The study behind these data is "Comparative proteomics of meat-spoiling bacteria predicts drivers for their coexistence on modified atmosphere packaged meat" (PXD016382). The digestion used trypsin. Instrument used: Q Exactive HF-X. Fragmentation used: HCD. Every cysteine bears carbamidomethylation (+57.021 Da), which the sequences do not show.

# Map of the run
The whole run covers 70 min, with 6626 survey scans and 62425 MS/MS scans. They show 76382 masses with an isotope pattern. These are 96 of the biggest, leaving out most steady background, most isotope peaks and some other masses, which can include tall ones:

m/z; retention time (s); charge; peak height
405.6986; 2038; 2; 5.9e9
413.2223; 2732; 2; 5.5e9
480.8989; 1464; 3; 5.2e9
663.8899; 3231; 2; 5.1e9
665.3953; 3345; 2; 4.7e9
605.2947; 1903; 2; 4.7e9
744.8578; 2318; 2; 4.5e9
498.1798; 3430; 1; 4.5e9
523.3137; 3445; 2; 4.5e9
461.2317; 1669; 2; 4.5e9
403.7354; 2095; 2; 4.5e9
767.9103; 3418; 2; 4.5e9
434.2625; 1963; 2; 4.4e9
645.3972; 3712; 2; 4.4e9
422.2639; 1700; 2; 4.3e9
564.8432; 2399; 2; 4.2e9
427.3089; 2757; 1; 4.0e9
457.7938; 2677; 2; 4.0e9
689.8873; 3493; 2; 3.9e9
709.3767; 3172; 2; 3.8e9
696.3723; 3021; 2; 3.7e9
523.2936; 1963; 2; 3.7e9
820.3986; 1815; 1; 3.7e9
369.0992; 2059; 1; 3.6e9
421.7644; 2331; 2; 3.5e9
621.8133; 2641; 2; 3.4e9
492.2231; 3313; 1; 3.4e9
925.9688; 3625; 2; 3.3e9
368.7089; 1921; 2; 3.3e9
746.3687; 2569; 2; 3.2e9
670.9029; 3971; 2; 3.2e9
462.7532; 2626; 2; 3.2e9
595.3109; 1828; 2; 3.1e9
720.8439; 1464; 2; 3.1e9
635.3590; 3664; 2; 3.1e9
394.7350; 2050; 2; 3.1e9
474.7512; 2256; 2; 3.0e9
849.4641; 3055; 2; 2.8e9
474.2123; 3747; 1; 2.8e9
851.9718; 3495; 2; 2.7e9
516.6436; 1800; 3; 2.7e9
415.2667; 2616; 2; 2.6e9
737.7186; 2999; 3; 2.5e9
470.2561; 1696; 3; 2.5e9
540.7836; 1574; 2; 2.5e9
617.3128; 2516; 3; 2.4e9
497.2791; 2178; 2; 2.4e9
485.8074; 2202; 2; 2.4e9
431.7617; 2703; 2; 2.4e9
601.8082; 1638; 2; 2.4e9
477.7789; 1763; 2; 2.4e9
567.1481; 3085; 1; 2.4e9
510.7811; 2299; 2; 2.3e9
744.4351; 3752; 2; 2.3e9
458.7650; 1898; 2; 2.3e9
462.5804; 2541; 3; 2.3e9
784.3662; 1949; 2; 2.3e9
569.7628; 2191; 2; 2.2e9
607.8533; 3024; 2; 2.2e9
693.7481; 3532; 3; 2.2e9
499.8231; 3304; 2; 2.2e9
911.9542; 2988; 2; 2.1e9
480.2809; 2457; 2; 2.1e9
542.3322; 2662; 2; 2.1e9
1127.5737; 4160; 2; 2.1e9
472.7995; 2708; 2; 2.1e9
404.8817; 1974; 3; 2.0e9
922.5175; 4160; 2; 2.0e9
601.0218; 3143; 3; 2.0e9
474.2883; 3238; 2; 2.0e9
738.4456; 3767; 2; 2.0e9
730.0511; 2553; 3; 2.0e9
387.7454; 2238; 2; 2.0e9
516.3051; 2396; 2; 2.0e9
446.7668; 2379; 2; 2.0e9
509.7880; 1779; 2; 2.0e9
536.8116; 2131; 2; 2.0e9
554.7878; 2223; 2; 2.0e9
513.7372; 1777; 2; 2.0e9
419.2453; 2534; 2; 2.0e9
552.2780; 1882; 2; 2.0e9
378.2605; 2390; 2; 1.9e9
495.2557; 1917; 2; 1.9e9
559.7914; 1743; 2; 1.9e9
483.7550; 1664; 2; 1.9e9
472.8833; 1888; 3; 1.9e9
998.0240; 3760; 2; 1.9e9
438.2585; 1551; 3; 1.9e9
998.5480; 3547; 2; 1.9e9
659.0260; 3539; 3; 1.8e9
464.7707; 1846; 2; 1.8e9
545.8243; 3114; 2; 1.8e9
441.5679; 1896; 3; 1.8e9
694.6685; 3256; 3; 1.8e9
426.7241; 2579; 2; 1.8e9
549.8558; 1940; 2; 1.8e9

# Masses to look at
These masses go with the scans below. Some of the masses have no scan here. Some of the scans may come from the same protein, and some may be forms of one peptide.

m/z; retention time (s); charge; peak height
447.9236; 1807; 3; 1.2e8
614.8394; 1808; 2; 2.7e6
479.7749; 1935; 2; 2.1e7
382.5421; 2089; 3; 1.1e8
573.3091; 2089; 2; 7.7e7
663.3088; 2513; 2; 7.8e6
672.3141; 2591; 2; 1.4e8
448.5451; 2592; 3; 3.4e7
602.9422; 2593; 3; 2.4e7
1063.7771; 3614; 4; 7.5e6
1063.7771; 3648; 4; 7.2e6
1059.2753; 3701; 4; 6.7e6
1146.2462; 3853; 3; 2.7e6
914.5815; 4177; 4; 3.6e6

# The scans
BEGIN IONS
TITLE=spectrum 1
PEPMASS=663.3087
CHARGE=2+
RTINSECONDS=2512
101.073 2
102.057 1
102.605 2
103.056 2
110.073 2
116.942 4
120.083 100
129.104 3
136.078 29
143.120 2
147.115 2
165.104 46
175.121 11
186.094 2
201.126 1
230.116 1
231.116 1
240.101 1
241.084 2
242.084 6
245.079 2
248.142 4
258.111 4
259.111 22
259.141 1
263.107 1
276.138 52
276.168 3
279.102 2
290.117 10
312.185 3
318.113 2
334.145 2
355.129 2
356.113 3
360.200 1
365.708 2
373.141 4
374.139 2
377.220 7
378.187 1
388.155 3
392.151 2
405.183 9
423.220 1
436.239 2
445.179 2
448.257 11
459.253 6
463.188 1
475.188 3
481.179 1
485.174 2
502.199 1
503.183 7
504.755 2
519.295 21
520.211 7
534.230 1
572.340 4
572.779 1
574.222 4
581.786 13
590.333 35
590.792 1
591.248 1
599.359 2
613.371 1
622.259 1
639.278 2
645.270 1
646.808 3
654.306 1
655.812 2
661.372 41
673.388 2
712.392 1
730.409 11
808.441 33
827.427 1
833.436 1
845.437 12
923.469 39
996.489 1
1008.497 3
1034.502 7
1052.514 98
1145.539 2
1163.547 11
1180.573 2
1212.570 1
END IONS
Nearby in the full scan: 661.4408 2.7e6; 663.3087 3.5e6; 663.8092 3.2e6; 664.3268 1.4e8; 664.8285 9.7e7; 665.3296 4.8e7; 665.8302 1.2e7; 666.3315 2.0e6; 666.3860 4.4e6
Assigned peaks: 120.083 is F immonium | 136.078 is Y immonium | 845.437 is y7+ | 175.121 is y1+ | 730.409 is y6+ | 290.117 is a3+ | 459.253 is y3+ | 572.340 is y4+ | 312.185 is y2+ | 1008.497 is y8+ | 673.388 is y5+ | 110.073 is H immonium | 318.113 is b3+ | 504.755 is y8++ | 365.708 is y6++ | 654.306 is precursor-H2O++ | 827.427 is y7-H2O+ | 423.220 is y7++ | 712.392 is y6-H2O+ | 481.179 is b4+
Likeliest peptide: D(-18.01)GYYDGTIFHR
Certainty: 0.70
Other contenders: something unlisted - 0.30

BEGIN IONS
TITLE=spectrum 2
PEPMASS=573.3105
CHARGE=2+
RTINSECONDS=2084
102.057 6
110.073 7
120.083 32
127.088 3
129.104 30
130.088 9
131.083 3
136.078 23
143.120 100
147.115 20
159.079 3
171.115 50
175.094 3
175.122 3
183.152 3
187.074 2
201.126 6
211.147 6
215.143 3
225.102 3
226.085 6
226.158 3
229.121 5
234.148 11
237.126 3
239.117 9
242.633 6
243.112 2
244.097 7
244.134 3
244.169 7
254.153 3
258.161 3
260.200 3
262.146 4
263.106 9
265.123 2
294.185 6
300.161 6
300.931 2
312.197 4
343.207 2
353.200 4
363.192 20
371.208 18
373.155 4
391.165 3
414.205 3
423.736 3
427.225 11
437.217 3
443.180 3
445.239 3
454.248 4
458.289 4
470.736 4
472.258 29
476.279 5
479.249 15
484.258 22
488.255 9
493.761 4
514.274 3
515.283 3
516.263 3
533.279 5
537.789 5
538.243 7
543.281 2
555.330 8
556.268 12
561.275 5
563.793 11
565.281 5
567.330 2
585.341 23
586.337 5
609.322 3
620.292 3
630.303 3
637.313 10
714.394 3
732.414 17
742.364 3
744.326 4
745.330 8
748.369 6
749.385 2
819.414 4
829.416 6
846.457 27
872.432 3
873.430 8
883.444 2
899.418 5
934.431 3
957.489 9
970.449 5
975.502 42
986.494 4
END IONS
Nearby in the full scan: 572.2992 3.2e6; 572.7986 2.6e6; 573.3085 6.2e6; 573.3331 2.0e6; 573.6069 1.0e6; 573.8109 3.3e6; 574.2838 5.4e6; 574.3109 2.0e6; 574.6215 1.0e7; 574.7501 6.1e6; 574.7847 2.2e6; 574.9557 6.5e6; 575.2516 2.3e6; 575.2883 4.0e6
Assigned peaks: 143.120 is a2+ | 171.115 is b2+ | 975.502 is y8+ | 120.083 is F immonium | 129.104 is y1-H2O+ | 472.258 is y4+ | 846.457 is y7+ | 585.341 is y5+ | 147.115 is y1+ | 371.208 is y3+ | 732.414 is y6+ | 479.249 is y8-H2O++ | 234.148 is y2+ | 957.489 is y8-H2O+ | 488.255 is y8++ | 130.088 is y1-NH3+ | 239.117 is int. TH | 244.097 is int. EN | 110.073 is H immonium | 102.057 is E immonium | 201.126 is int. VE-CO | 300.161 is b3+ | 226.085 is int. EN-H2O | 533.279 is a5+ | 537.789 is y9++ | 229.121 is int. VE | 561.275 is b5+ | 373.155 is int. ENF-H2O | 454.248 is y4-H2O+ | 353.200 is y3-H2O+ | 391.165 is int. ENF | 423.736 is y7++ | 225.102 is int. HS | 414.205 is b4+ | 215.143 is int. IT | 567.330 is y5-H2O+
Likeliest peptide: AVENFITHSK
Certainty: 0.99

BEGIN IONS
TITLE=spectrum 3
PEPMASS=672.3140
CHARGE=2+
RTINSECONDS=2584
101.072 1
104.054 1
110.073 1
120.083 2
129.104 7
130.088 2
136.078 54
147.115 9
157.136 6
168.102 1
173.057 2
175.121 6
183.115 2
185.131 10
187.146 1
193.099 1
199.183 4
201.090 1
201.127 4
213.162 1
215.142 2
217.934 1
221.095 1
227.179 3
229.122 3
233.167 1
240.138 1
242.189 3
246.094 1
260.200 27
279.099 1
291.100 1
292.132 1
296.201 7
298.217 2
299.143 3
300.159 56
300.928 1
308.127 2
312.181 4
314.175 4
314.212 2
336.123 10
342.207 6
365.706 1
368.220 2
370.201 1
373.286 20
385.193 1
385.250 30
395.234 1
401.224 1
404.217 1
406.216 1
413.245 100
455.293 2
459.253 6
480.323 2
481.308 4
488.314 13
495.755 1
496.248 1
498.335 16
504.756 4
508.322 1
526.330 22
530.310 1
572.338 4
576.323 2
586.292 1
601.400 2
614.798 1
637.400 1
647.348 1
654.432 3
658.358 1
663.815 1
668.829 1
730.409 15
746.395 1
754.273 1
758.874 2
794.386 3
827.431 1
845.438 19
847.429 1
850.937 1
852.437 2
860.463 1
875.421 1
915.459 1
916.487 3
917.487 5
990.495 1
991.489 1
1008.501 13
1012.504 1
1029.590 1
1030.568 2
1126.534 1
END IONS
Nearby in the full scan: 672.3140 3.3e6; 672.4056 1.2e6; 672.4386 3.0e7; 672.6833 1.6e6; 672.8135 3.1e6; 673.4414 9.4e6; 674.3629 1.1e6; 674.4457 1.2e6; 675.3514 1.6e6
Assigned peaks: 136.078 is Y immonium | 845.438 is y7+ | 730.409 is y6+ | 1008.501 is y8+ | 336.123 is b3+ | 459.253 is y3+ | 175.121 is y1+ | 572.338 is y4+ | 312.181 is y2+ | 504.756 is y8++ | 120.083 is F immonium | 308.127 is a3+ | 173.057 is b2+ | 586.292 is y9++ | 365.706 is y6++ | 990.495 is y8-H2O+ | 110.073 is H immonium | 614.798 is y10++ | 827.431 is y7-H2O+ | 754.273 is b7-H2O+ | 495.755 is y8-H2O++
Likeliest peptide: DGYYDGTIFHR
Certainty: 0.99

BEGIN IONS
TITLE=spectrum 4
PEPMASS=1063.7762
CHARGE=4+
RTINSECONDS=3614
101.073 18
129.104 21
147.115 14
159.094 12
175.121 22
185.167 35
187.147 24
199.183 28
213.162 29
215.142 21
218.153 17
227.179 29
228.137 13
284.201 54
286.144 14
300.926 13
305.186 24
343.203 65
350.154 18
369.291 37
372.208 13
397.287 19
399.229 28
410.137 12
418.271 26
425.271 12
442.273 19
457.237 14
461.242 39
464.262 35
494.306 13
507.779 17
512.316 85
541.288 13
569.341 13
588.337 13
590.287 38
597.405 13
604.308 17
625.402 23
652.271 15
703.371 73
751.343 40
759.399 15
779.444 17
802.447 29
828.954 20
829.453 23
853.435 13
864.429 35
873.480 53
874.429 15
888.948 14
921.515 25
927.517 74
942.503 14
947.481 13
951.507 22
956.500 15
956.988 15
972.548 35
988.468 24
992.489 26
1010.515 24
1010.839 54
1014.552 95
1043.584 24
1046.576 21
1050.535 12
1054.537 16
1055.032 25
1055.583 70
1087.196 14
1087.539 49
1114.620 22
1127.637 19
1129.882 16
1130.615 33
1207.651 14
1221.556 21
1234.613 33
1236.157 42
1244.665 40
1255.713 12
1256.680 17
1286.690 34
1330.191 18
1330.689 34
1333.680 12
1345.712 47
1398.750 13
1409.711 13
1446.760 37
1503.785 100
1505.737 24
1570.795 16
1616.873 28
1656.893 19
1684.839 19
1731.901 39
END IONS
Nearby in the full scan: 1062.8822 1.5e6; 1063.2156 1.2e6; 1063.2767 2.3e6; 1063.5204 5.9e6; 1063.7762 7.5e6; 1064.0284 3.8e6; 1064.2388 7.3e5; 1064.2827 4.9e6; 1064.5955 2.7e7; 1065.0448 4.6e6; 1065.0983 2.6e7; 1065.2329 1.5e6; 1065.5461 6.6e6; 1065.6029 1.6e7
Assigned peaks: 1014.552 is y8+ | 927.517 is y7+ | 1236.157 is y22++ | 751.343 is b6+ | 185.167 is a2+ | 864.429 is b7+ | 464.262 is y7++ | 1330.689 is y24++ iso1 | 213.162 is b2+ | 399.229 is int. GVEI | 992.489 is b8+ | 921.515 is y16++ | 1010.515 is y28+++ | 829.453 is y14++ iso1 | 1114.620 is y19++ | 175.121 is y1+ | 1221.556 is b11+ | 828.954 is y14++ | 1127.637 is y9+ | 1656.893 is y14+ | 1684.839 is y32-H2O++ | 101.073 is Q immonium | 1330.191 is y24++ | 507.779 is y8++ | 604.308 is b5+ | 1256.680 is y10+ | 1207.651 is y21++ | 286.144 is int. GVE | 457.237 is b4+ | 372.208 is int. WGK | 588.337 is y4+ | 425.271 is y3+ | 159.094 is W immonium
Likeliest peptide: VIEDFM(+15.99)IQGGDPDGTGMGGESIWGKPFGVEISPELYHIR via the M+2 peak
Certainty: 0.90

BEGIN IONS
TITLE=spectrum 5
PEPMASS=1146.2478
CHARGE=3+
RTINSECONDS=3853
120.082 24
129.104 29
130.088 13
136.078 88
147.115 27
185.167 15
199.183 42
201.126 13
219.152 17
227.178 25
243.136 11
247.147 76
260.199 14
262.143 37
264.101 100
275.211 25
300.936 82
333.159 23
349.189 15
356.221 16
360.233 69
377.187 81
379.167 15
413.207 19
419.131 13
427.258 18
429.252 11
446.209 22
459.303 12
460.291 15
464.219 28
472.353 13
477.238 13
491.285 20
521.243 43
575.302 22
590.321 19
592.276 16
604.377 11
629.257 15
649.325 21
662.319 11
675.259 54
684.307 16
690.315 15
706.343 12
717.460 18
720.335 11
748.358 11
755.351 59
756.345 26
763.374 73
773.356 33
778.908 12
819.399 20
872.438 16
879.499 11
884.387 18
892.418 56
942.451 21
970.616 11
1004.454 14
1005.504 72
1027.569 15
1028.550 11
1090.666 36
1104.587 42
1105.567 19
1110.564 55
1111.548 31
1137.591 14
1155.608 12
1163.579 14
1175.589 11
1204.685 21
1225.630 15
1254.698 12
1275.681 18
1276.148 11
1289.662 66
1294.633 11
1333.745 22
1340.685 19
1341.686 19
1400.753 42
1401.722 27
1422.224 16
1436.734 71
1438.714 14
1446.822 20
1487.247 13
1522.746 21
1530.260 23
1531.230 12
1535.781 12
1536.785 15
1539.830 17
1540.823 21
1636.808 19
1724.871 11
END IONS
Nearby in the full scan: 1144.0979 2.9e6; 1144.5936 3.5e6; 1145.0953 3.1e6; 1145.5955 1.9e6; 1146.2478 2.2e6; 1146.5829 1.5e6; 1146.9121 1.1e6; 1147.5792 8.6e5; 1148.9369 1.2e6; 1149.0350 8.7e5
Assigned peaks: 136.078 is Y immonium | 763.374 is y7+ | 1005.504 is y9+ | 1436.734 is y13+ | 1289.662 is y12+ | 892.418 is y8+ | 1110.564 is b10+ | 1104.587 is y10+ | 199.183 is a2+ | 262.143 is y2+ | 129.104 is y1-H2O+ | 464.219 is int. YKN(+0.98)G | 147.115 is y1+ | 227.178 is b2+ | 120.082 is F immonium | 333.159 is int. FGQ | 575.302 is y5+ | 1522.746 is b14+ | 942.451 is b18-NH3++ | 590.321 is b5+ | 1636.808 is b16+ | 413.207 is int. PSLD | 427.258 is b4+ | 1422.224 is b27-H2O++ | 872.438 is b8-H2O+ | 356.221 is b3+ | 1536.785 is y14+ iso1 | 379.167 is int. GGYT | 1163.579 is y22++ | 130.088 is y1-NH3+ | 477.238 is int. IEAY | 706.343 is y6+ | 1535.781 is y14+ | 1294.633 is b12+
Likeliest peptide: IIEAYKN(+0.98)GGYPSLDGGYTVFGQVIEGMDVVDK via the M+1 peak
Certainty: 0.90

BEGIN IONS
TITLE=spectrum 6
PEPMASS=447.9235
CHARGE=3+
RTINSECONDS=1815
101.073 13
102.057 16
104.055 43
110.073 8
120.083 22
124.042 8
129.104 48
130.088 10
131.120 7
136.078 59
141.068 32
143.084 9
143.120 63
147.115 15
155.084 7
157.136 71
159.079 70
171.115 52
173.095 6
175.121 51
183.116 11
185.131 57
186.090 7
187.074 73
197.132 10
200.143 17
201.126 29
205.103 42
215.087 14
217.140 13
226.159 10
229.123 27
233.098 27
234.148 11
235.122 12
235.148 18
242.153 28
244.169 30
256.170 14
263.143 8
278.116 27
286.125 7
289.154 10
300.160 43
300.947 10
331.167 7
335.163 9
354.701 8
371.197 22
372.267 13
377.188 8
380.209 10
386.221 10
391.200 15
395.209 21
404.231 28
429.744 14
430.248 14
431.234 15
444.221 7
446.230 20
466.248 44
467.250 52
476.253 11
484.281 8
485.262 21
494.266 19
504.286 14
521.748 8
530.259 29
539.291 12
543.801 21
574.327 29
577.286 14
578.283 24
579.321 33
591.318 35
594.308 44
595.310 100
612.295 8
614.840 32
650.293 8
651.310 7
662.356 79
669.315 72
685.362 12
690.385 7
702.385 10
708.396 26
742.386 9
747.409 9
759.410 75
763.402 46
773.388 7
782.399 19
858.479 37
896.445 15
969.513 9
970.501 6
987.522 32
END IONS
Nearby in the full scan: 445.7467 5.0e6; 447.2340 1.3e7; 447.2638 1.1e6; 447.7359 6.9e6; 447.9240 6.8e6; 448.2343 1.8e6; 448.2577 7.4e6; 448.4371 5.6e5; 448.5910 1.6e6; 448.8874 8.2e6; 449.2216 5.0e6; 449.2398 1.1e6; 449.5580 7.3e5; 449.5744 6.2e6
Assigned peaks: 759.410 is y7+ | 157.136 is a2+ | 185.131 is b2+ | 129.104 is y1-H2O+ | 858.479 is y8+ | 579.321 is y11++ | 987.522 is y9+ | 614.840 is y12++ | 244.169 is y2+ | 574.327 is y5+ | 242.153 is int. AAV | 371.197 is int. AAVE | 543.801 is y10++ | 485.262 is y9-H2O++ | 494.266 is y9++ | 235.148 is y4-H2O++ | 102.057 is E immonium | 147.115 is y1+ | 256.170 is b3+ | 430.248 is y8++ iso1 | 429.744 is y8++ | 101.073 is Q immonium | 372.267 is y3+ | 685.362 is y6-NH3+ | 702.385 is y6+ | 130.088 is y1-NH3+ | 226.159 is y2-H2O+ | 380.209 is y7++ | 969.513 is y9-H2O+ | 742.386 is y7-NH3+ | 484.281 is b5+ | 331.167 is int. SDK | 970.501 is b10+
Likeliest peptide: IAAVEVGQSDKPK
Certainty: 0.99
Looks chimeric with: DAIQAGYR/2 at m/z 447.23, with 175.121 is y1+ | 187.074 is b2+ | 300.160 is b3+ | 395.209 is y3+ | 466.248 is y4+ | 594.308 is y5+

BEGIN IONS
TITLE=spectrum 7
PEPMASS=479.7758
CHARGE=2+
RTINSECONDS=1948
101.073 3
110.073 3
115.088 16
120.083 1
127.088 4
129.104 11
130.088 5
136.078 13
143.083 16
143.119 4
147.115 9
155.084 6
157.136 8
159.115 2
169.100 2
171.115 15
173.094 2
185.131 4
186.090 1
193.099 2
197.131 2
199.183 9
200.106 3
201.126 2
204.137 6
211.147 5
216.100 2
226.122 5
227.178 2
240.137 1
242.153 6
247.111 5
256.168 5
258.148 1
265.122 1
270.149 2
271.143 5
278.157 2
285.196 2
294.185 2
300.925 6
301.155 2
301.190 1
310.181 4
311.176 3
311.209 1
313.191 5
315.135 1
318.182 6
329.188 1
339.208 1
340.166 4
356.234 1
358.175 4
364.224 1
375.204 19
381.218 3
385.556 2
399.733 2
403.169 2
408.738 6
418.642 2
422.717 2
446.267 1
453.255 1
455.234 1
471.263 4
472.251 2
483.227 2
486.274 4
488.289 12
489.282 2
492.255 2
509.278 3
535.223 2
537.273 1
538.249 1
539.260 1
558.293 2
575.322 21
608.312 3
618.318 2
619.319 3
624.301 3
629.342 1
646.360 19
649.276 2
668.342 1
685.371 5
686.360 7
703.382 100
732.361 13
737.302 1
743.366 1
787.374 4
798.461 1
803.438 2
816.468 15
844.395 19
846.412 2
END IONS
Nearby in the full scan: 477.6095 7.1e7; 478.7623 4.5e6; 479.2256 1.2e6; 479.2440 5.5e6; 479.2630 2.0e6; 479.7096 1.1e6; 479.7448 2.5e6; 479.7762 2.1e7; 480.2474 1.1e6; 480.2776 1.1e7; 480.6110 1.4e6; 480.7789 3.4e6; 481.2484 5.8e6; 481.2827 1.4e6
Assigned peaks: 575.322 is y5+ | 143.083 is b2+ | 115.088 is a2+ | 816.468 is y7+ | 129.104 is y1-H2O+ | 147.115 is y1+ | 408.738 is y7++ | 130.088 is y1-NH3+ | 271.143 is b3+ | 471.263 is precursor-NH3++ | 101.073 is Q immonium | 558.293 is y5-NH3+ | 399.733 is y7-H2O++ | 798.461 is y7-H2O+
Likeliest peptide: AAQLEGNKK
Certainty: 0.55
Other contenders: something unlisted - 0.45
Looks chimeric with: IGYDQAYK/2 at m/z 479.24, with 171.115 is b2+ | 310.181 is y2+ | 381.218 is y3+ | 509.278 is y4+ | 787.374 is y6+ | 844.395 is y7+

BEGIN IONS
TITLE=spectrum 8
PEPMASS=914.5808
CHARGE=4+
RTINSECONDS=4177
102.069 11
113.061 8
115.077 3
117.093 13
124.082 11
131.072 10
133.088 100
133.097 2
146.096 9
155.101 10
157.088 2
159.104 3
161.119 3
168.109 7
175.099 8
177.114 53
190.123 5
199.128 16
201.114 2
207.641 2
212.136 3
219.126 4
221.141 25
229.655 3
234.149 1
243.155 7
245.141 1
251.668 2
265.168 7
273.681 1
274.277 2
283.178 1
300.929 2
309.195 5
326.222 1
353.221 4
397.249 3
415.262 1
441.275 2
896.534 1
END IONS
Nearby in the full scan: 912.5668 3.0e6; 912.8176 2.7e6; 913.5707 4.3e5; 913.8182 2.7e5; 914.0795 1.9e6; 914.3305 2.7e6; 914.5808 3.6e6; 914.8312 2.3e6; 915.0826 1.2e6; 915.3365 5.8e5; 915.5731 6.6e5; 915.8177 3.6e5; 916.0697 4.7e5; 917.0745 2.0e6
Assigned peaks: no ion series assigned
Likeliest peptide: no confident match

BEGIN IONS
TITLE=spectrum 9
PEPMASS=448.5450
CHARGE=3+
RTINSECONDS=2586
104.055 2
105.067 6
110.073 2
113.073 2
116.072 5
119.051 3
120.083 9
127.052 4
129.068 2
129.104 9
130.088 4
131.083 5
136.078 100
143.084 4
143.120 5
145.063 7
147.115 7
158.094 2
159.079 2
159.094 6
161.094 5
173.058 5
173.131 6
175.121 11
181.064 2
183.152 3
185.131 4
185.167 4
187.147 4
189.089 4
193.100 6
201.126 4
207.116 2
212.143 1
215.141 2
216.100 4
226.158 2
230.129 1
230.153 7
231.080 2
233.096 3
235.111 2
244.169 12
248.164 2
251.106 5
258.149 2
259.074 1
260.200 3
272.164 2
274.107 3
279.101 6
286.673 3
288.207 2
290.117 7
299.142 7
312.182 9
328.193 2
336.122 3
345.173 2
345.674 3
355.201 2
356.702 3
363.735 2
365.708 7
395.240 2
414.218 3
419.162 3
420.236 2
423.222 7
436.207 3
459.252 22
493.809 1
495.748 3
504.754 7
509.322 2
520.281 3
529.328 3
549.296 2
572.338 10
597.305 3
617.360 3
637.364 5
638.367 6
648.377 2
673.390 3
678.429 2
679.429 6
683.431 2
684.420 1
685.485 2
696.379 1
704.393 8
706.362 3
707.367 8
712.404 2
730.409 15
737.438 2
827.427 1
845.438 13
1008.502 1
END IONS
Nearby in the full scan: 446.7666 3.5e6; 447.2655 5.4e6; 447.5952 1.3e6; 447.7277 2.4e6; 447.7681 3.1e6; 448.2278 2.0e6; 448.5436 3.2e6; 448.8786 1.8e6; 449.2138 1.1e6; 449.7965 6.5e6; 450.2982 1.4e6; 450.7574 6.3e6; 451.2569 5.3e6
The same neutral mass as scan 3, at another charge and at about the same time. The peaks in common include scan 3's y2+, y3+, y4+, y6+, y6++, y7+, y8+ and y8++.
Assigned peaks: 136.078 is Y immonium | 459.252 is y3+ | 730.409 is y6+ | 845.438 is y7+ | 175.121 is y1+ | 572.338 is y4+ | 120.083 is F immonium | 312.182 is y2+ | 365.708 is y6++ | 504.754 is y8++ | 145.063 is a2+ | 423.222 is y7++ | 279.101 is int. YD | 173.058 is b2+ | 131.083 is int. GT-CO | 251.106 is int. YD-CO | 187.147 is int. TI-CO | 336.122 is b3+ | 673.390 is y5+ | 495.748 is y8-H2O++ | 356.702 is y6-H2O++ | 274.107 is int. DGT | 414.218 is y7-H2O++ | 286.673 is y4++ | 110.073 is H immonium | 159.079 is int. GT | 215.141 is int. TI | 712.404 is y6-H2O+ | 158.094 is y1-NH3+ | 328.193 is y5-H2O++ | 272.164 is int. GTI | 1008.502 is y8+ | 230.129 is y3++ | 827.427 is y7-H2O+
Likeliest peptide: DGYYDGTIFHR
Certainty: 0.99

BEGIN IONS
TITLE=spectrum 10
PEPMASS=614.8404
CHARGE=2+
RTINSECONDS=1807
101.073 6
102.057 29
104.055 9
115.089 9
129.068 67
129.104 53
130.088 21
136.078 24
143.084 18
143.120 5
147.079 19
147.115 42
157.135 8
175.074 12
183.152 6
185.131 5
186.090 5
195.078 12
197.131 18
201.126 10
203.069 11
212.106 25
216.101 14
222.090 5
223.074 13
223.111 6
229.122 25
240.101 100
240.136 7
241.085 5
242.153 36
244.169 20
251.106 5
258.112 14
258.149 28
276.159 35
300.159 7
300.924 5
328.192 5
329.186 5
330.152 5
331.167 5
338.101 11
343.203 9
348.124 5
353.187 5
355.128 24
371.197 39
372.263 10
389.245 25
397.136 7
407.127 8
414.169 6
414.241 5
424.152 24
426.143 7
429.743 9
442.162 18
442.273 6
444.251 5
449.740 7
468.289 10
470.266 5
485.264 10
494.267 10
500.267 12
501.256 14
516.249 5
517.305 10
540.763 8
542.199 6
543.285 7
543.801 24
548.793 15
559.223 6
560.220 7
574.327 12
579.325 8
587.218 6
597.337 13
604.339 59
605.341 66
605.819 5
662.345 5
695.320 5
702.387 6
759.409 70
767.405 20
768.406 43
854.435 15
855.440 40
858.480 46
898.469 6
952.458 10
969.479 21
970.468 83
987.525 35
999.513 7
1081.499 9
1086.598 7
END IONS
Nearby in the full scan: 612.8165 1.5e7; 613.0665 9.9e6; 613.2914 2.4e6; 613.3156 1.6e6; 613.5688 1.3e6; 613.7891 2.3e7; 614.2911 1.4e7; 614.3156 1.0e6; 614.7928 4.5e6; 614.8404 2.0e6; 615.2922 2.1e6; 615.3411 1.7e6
Relative to scan 6, this peptide measures about 113.08 Da lighter. The two peak together, so the shorter may have broken off the longer in the ion source. Recurring here: that scan's y6+, y7+, y8+, y8++, y9+, y9++, y10++ and y11++. Shifted by that mass: that scan's b3+ to 143.084 (b2+ here), b5+ to 371.197 (b4+ here).
Assigned peaks: 759.409 is y7+ | 129.104 is y1-H2O+ | 858.480 is y8+ | 147.115 is y1+ | 371.197 is b4+ | 242.153 is b3+ | 987.525 is y9+ | 102.057 is E immonium | 543.801 is y10++ | 130.088 is y1-NH3+ | 244.169 is y2+ | 143.084 is b2+ | 574.327 is y5+ | 494.267 is y9++ | 372.263 is y3+ | 485.264 is y9-H2O++ | 343.203 is a4+ | 115.089 is a2+ | 429.743 is y8++ | 579.325 is y11++ | 1086.598 is y10+ | 300.159 is int. AVE | 702.387 is y6+ | 101.073 is Q immonium | 442.273 is a5+ | 470.266 is b5+ | 328.192 is int. VEV | 353.187 is b4-H2O+ | 331.167 is int. SDK
Likeliest peptide: AAVEVGQSDKPK
Certainty: 0.99

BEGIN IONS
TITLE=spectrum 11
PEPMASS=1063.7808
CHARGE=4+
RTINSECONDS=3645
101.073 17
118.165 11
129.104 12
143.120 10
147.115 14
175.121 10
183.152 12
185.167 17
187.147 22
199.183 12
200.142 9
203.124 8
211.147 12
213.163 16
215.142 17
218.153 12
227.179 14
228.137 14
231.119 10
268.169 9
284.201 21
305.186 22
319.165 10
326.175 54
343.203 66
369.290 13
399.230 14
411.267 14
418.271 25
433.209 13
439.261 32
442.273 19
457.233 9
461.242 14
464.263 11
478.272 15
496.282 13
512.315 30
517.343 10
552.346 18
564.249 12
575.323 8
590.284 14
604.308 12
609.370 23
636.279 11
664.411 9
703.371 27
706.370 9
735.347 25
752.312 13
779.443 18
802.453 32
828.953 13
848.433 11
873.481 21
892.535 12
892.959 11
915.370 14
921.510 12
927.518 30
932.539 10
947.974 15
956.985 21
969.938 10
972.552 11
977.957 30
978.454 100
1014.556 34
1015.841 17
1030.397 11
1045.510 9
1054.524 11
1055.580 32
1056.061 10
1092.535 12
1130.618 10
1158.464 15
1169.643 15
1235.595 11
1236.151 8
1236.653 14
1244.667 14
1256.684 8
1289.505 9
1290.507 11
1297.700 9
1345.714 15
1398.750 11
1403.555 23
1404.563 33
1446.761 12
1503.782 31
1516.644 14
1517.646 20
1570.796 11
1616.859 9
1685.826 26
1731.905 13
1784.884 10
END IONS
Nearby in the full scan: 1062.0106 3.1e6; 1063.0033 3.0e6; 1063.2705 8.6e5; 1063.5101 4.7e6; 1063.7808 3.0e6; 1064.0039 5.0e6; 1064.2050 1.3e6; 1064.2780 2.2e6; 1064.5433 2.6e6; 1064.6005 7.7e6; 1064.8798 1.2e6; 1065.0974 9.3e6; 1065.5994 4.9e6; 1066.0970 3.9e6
Assigned peaks: 1014.556 is y8+ | 927.518 is y7+ | 735.347 is b6+ | 1015.841 is y28+++ | 101.073 is Q immonium | 185.167 is a2+ | 213.163 is b2+ | 1236.653 is y22++ iso1 | 828.953 is y14++ | 921.510 is y16++ | 604.308 is b5+ | 848.433 is b7+ | 464.263 is y7++ | 175.121 is y1+ | 457.233 is b4+ | 1236.151 is y22++ | 1256.684 is y10+
Likeliest peptide: VIEDFMIQGGDPDGTGM(+15.99)GGESIWGKPFGVEISPELYHIR via the M+2 peak
Certainty: 0.80
Other contenders: something unlisted - 0.20

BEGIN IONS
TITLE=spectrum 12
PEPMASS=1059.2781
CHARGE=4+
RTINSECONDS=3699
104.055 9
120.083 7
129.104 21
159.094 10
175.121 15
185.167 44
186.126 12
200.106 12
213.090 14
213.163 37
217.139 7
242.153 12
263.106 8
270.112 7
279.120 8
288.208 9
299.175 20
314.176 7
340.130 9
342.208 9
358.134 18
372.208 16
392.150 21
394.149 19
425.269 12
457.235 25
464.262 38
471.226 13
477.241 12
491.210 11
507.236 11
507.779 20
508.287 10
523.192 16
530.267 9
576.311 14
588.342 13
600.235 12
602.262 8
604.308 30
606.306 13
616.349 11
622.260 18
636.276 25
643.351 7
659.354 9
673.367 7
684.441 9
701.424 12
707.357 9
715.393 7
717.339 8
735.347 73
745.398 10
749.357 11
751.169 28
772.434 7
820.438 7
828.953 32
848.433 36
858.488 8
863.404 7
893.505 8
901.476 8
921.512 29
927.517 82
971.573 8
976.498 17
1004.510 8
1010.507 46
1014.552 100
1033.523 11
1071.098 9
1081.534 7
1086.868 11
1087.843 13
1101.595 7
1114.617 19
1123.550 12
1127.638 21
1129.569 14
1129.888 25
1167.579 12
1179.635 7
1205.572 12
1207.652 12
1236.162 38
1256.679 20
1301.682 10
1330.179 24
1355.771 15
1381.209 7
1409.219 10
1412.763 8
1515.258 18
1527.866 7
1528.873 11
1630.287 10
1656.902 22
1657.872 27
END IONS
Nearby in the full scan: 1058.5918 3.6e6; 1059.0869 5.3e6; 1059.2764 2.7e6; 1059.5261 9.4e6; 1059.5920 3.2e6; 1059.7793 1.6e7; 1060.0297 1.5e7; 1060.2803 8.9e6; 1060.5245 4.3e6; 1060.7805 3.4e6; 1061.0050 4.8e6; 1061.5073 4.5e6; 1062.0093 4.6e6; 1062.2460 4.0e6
Assigned peaks: 1014.552 is y8+ | 927.517 is y7+ | 735.347 is b6+ | 1010.507 is y28+++ | 185.167 is a2+ | 1236.162 is y22++ | 464.262 is y7++ | 213.163 is b2+ | 848.433 is b7+ | 828.953 is y14++ | 604.308 is b5+ | 921.512 is y16++ | 457.235 is b4+ | 1330.179 is y24++ | 1656.902 is y14+ | 1127.638 is y9+ | 392.150 is int. EDF | 1256.679 is y10+ | 507.779 is y8++ | 299.175 is int. IQG | 394.149 is int. DFM | 1114.617 is y19++ | 1515.258 is y28++ | 976.498 is b8+ | 523.192 is int. EDFM | 372.208 is int. WGK | 175.121 is y1+ | 576.311 is a5+ | 1129.569 is y32+++ | 213.090 is int. DP | 588.342 is y4+ | 701.424 is y5+ | 242.153 is int. IQ | 425.269 is y3+ | 1205.572 is b11+ | 1207.652 is y21++ | 186.126 is int. GK | 1086.868 is y31+++ | 507.236 is int. DFMI | 1033.523 is b9+ | 1409.219 is y26++ | 159.094 is W immonium | 1301.682 is y23++ | 707.357 is a6+ | 530.267 is int. PFGVE | 342.208 is b3+ | 1071.098 is y18++ | 104.055 is M immonium | 288.208 is y2+ | 279.120 is int. FM | 717.339 is b6-H2O+ | 263.106 is int. DF | 1412.763 is y12+ | 820.438 is y14-NH3++ | 120.083 is F immonium | 270.112 is int. GDP | 643.351 is int. PFGVEI
Likeliest peptide: VIEDFMIQGGDPDGTGMGGESIWGKPFGVEISPELYHIR
Certainty: 0.99

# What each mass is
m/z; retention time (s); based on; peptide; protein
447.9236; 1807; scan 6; IAAVEVGQSDKPK; Peptidyl-prolyl cis-trans isomerase (A0AAW9JU83)
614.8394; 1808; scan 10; AAVEVGQSDKPK; Peptidyl-prolyl cis-trans isomerase (A0AAW9JU83)
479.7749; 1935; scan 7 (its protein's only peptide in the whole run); AAQLEGNKK (uncertain); DsbA family protein (A0AB35FX92), if the peptide is right (rests on one peptide)
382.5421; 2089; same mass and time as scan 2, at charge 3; AVENFITHSK; Peptidyl-prolyl cis-trans isomerase (A0AAW9JU83)
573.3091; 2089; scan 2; AVENFITHSK; Peptidyl-prolyl cis-trans isomerase (A0AAW9JU83)
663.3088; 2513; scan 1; D(-18.01)GYYDGTIFHR (uncertain); Peptidyl-prolyl cis-trans isomerase (A0AAW9JU83), if the peptide is right
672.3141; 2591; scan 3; DGYYDGTIFHR; Peptidyl-prolyl cis-trans isomerase (A0AAW9JU83)
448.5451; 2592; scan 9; DGYYDGTIFHR; Peptidyl-prolyl cis-trans isomerase (A0AAW9JU83)
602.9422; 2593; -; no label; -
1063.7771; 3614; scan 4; VIEDFM(+15.99)IQGGDPDGTGMGGESIWGKPFGVEISPELYHIR via the M+2 peak; Peptidyl-prolyl cis-trans isomerase (A0AAW9JU83)
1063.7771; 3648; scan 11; VIEDFMIQGGDPDGTGM(+15.99)GGESIWGKPFGVEISPELYHIR via the M+2 peak (uncertain); Peptidyl-prolyl cis-trans isomerase (A0AAW9JU83), if the peptide is right
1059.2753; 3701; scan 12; VIEDFMIQGGDPDGTGMGGESIWGKPFGVEISPELYHIR; Peptidyl-prolyl cis-trans isomerase (A0AAW9JU83)
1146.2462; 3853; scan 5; IIEAYKN(+0.98)GGYPSLDGGYTVFGQVIEGMDVVDK via the M+1 peak; Peptidyl-prolyl cis-trans isomerase (A0AAW9JU83)
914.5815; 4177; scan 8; no label; -

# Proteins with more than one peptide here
- Scans 2, 3, 4, 5, 6, 9, 10 and 12: 6 peptides of Peptidyl-prolyl cis-trans isomerase (RAK27_05850, A0AAW9JU83). These scans cover residues 98-157 and 197-241 of its 256 residues. Scans 1 and 11 may belong here too.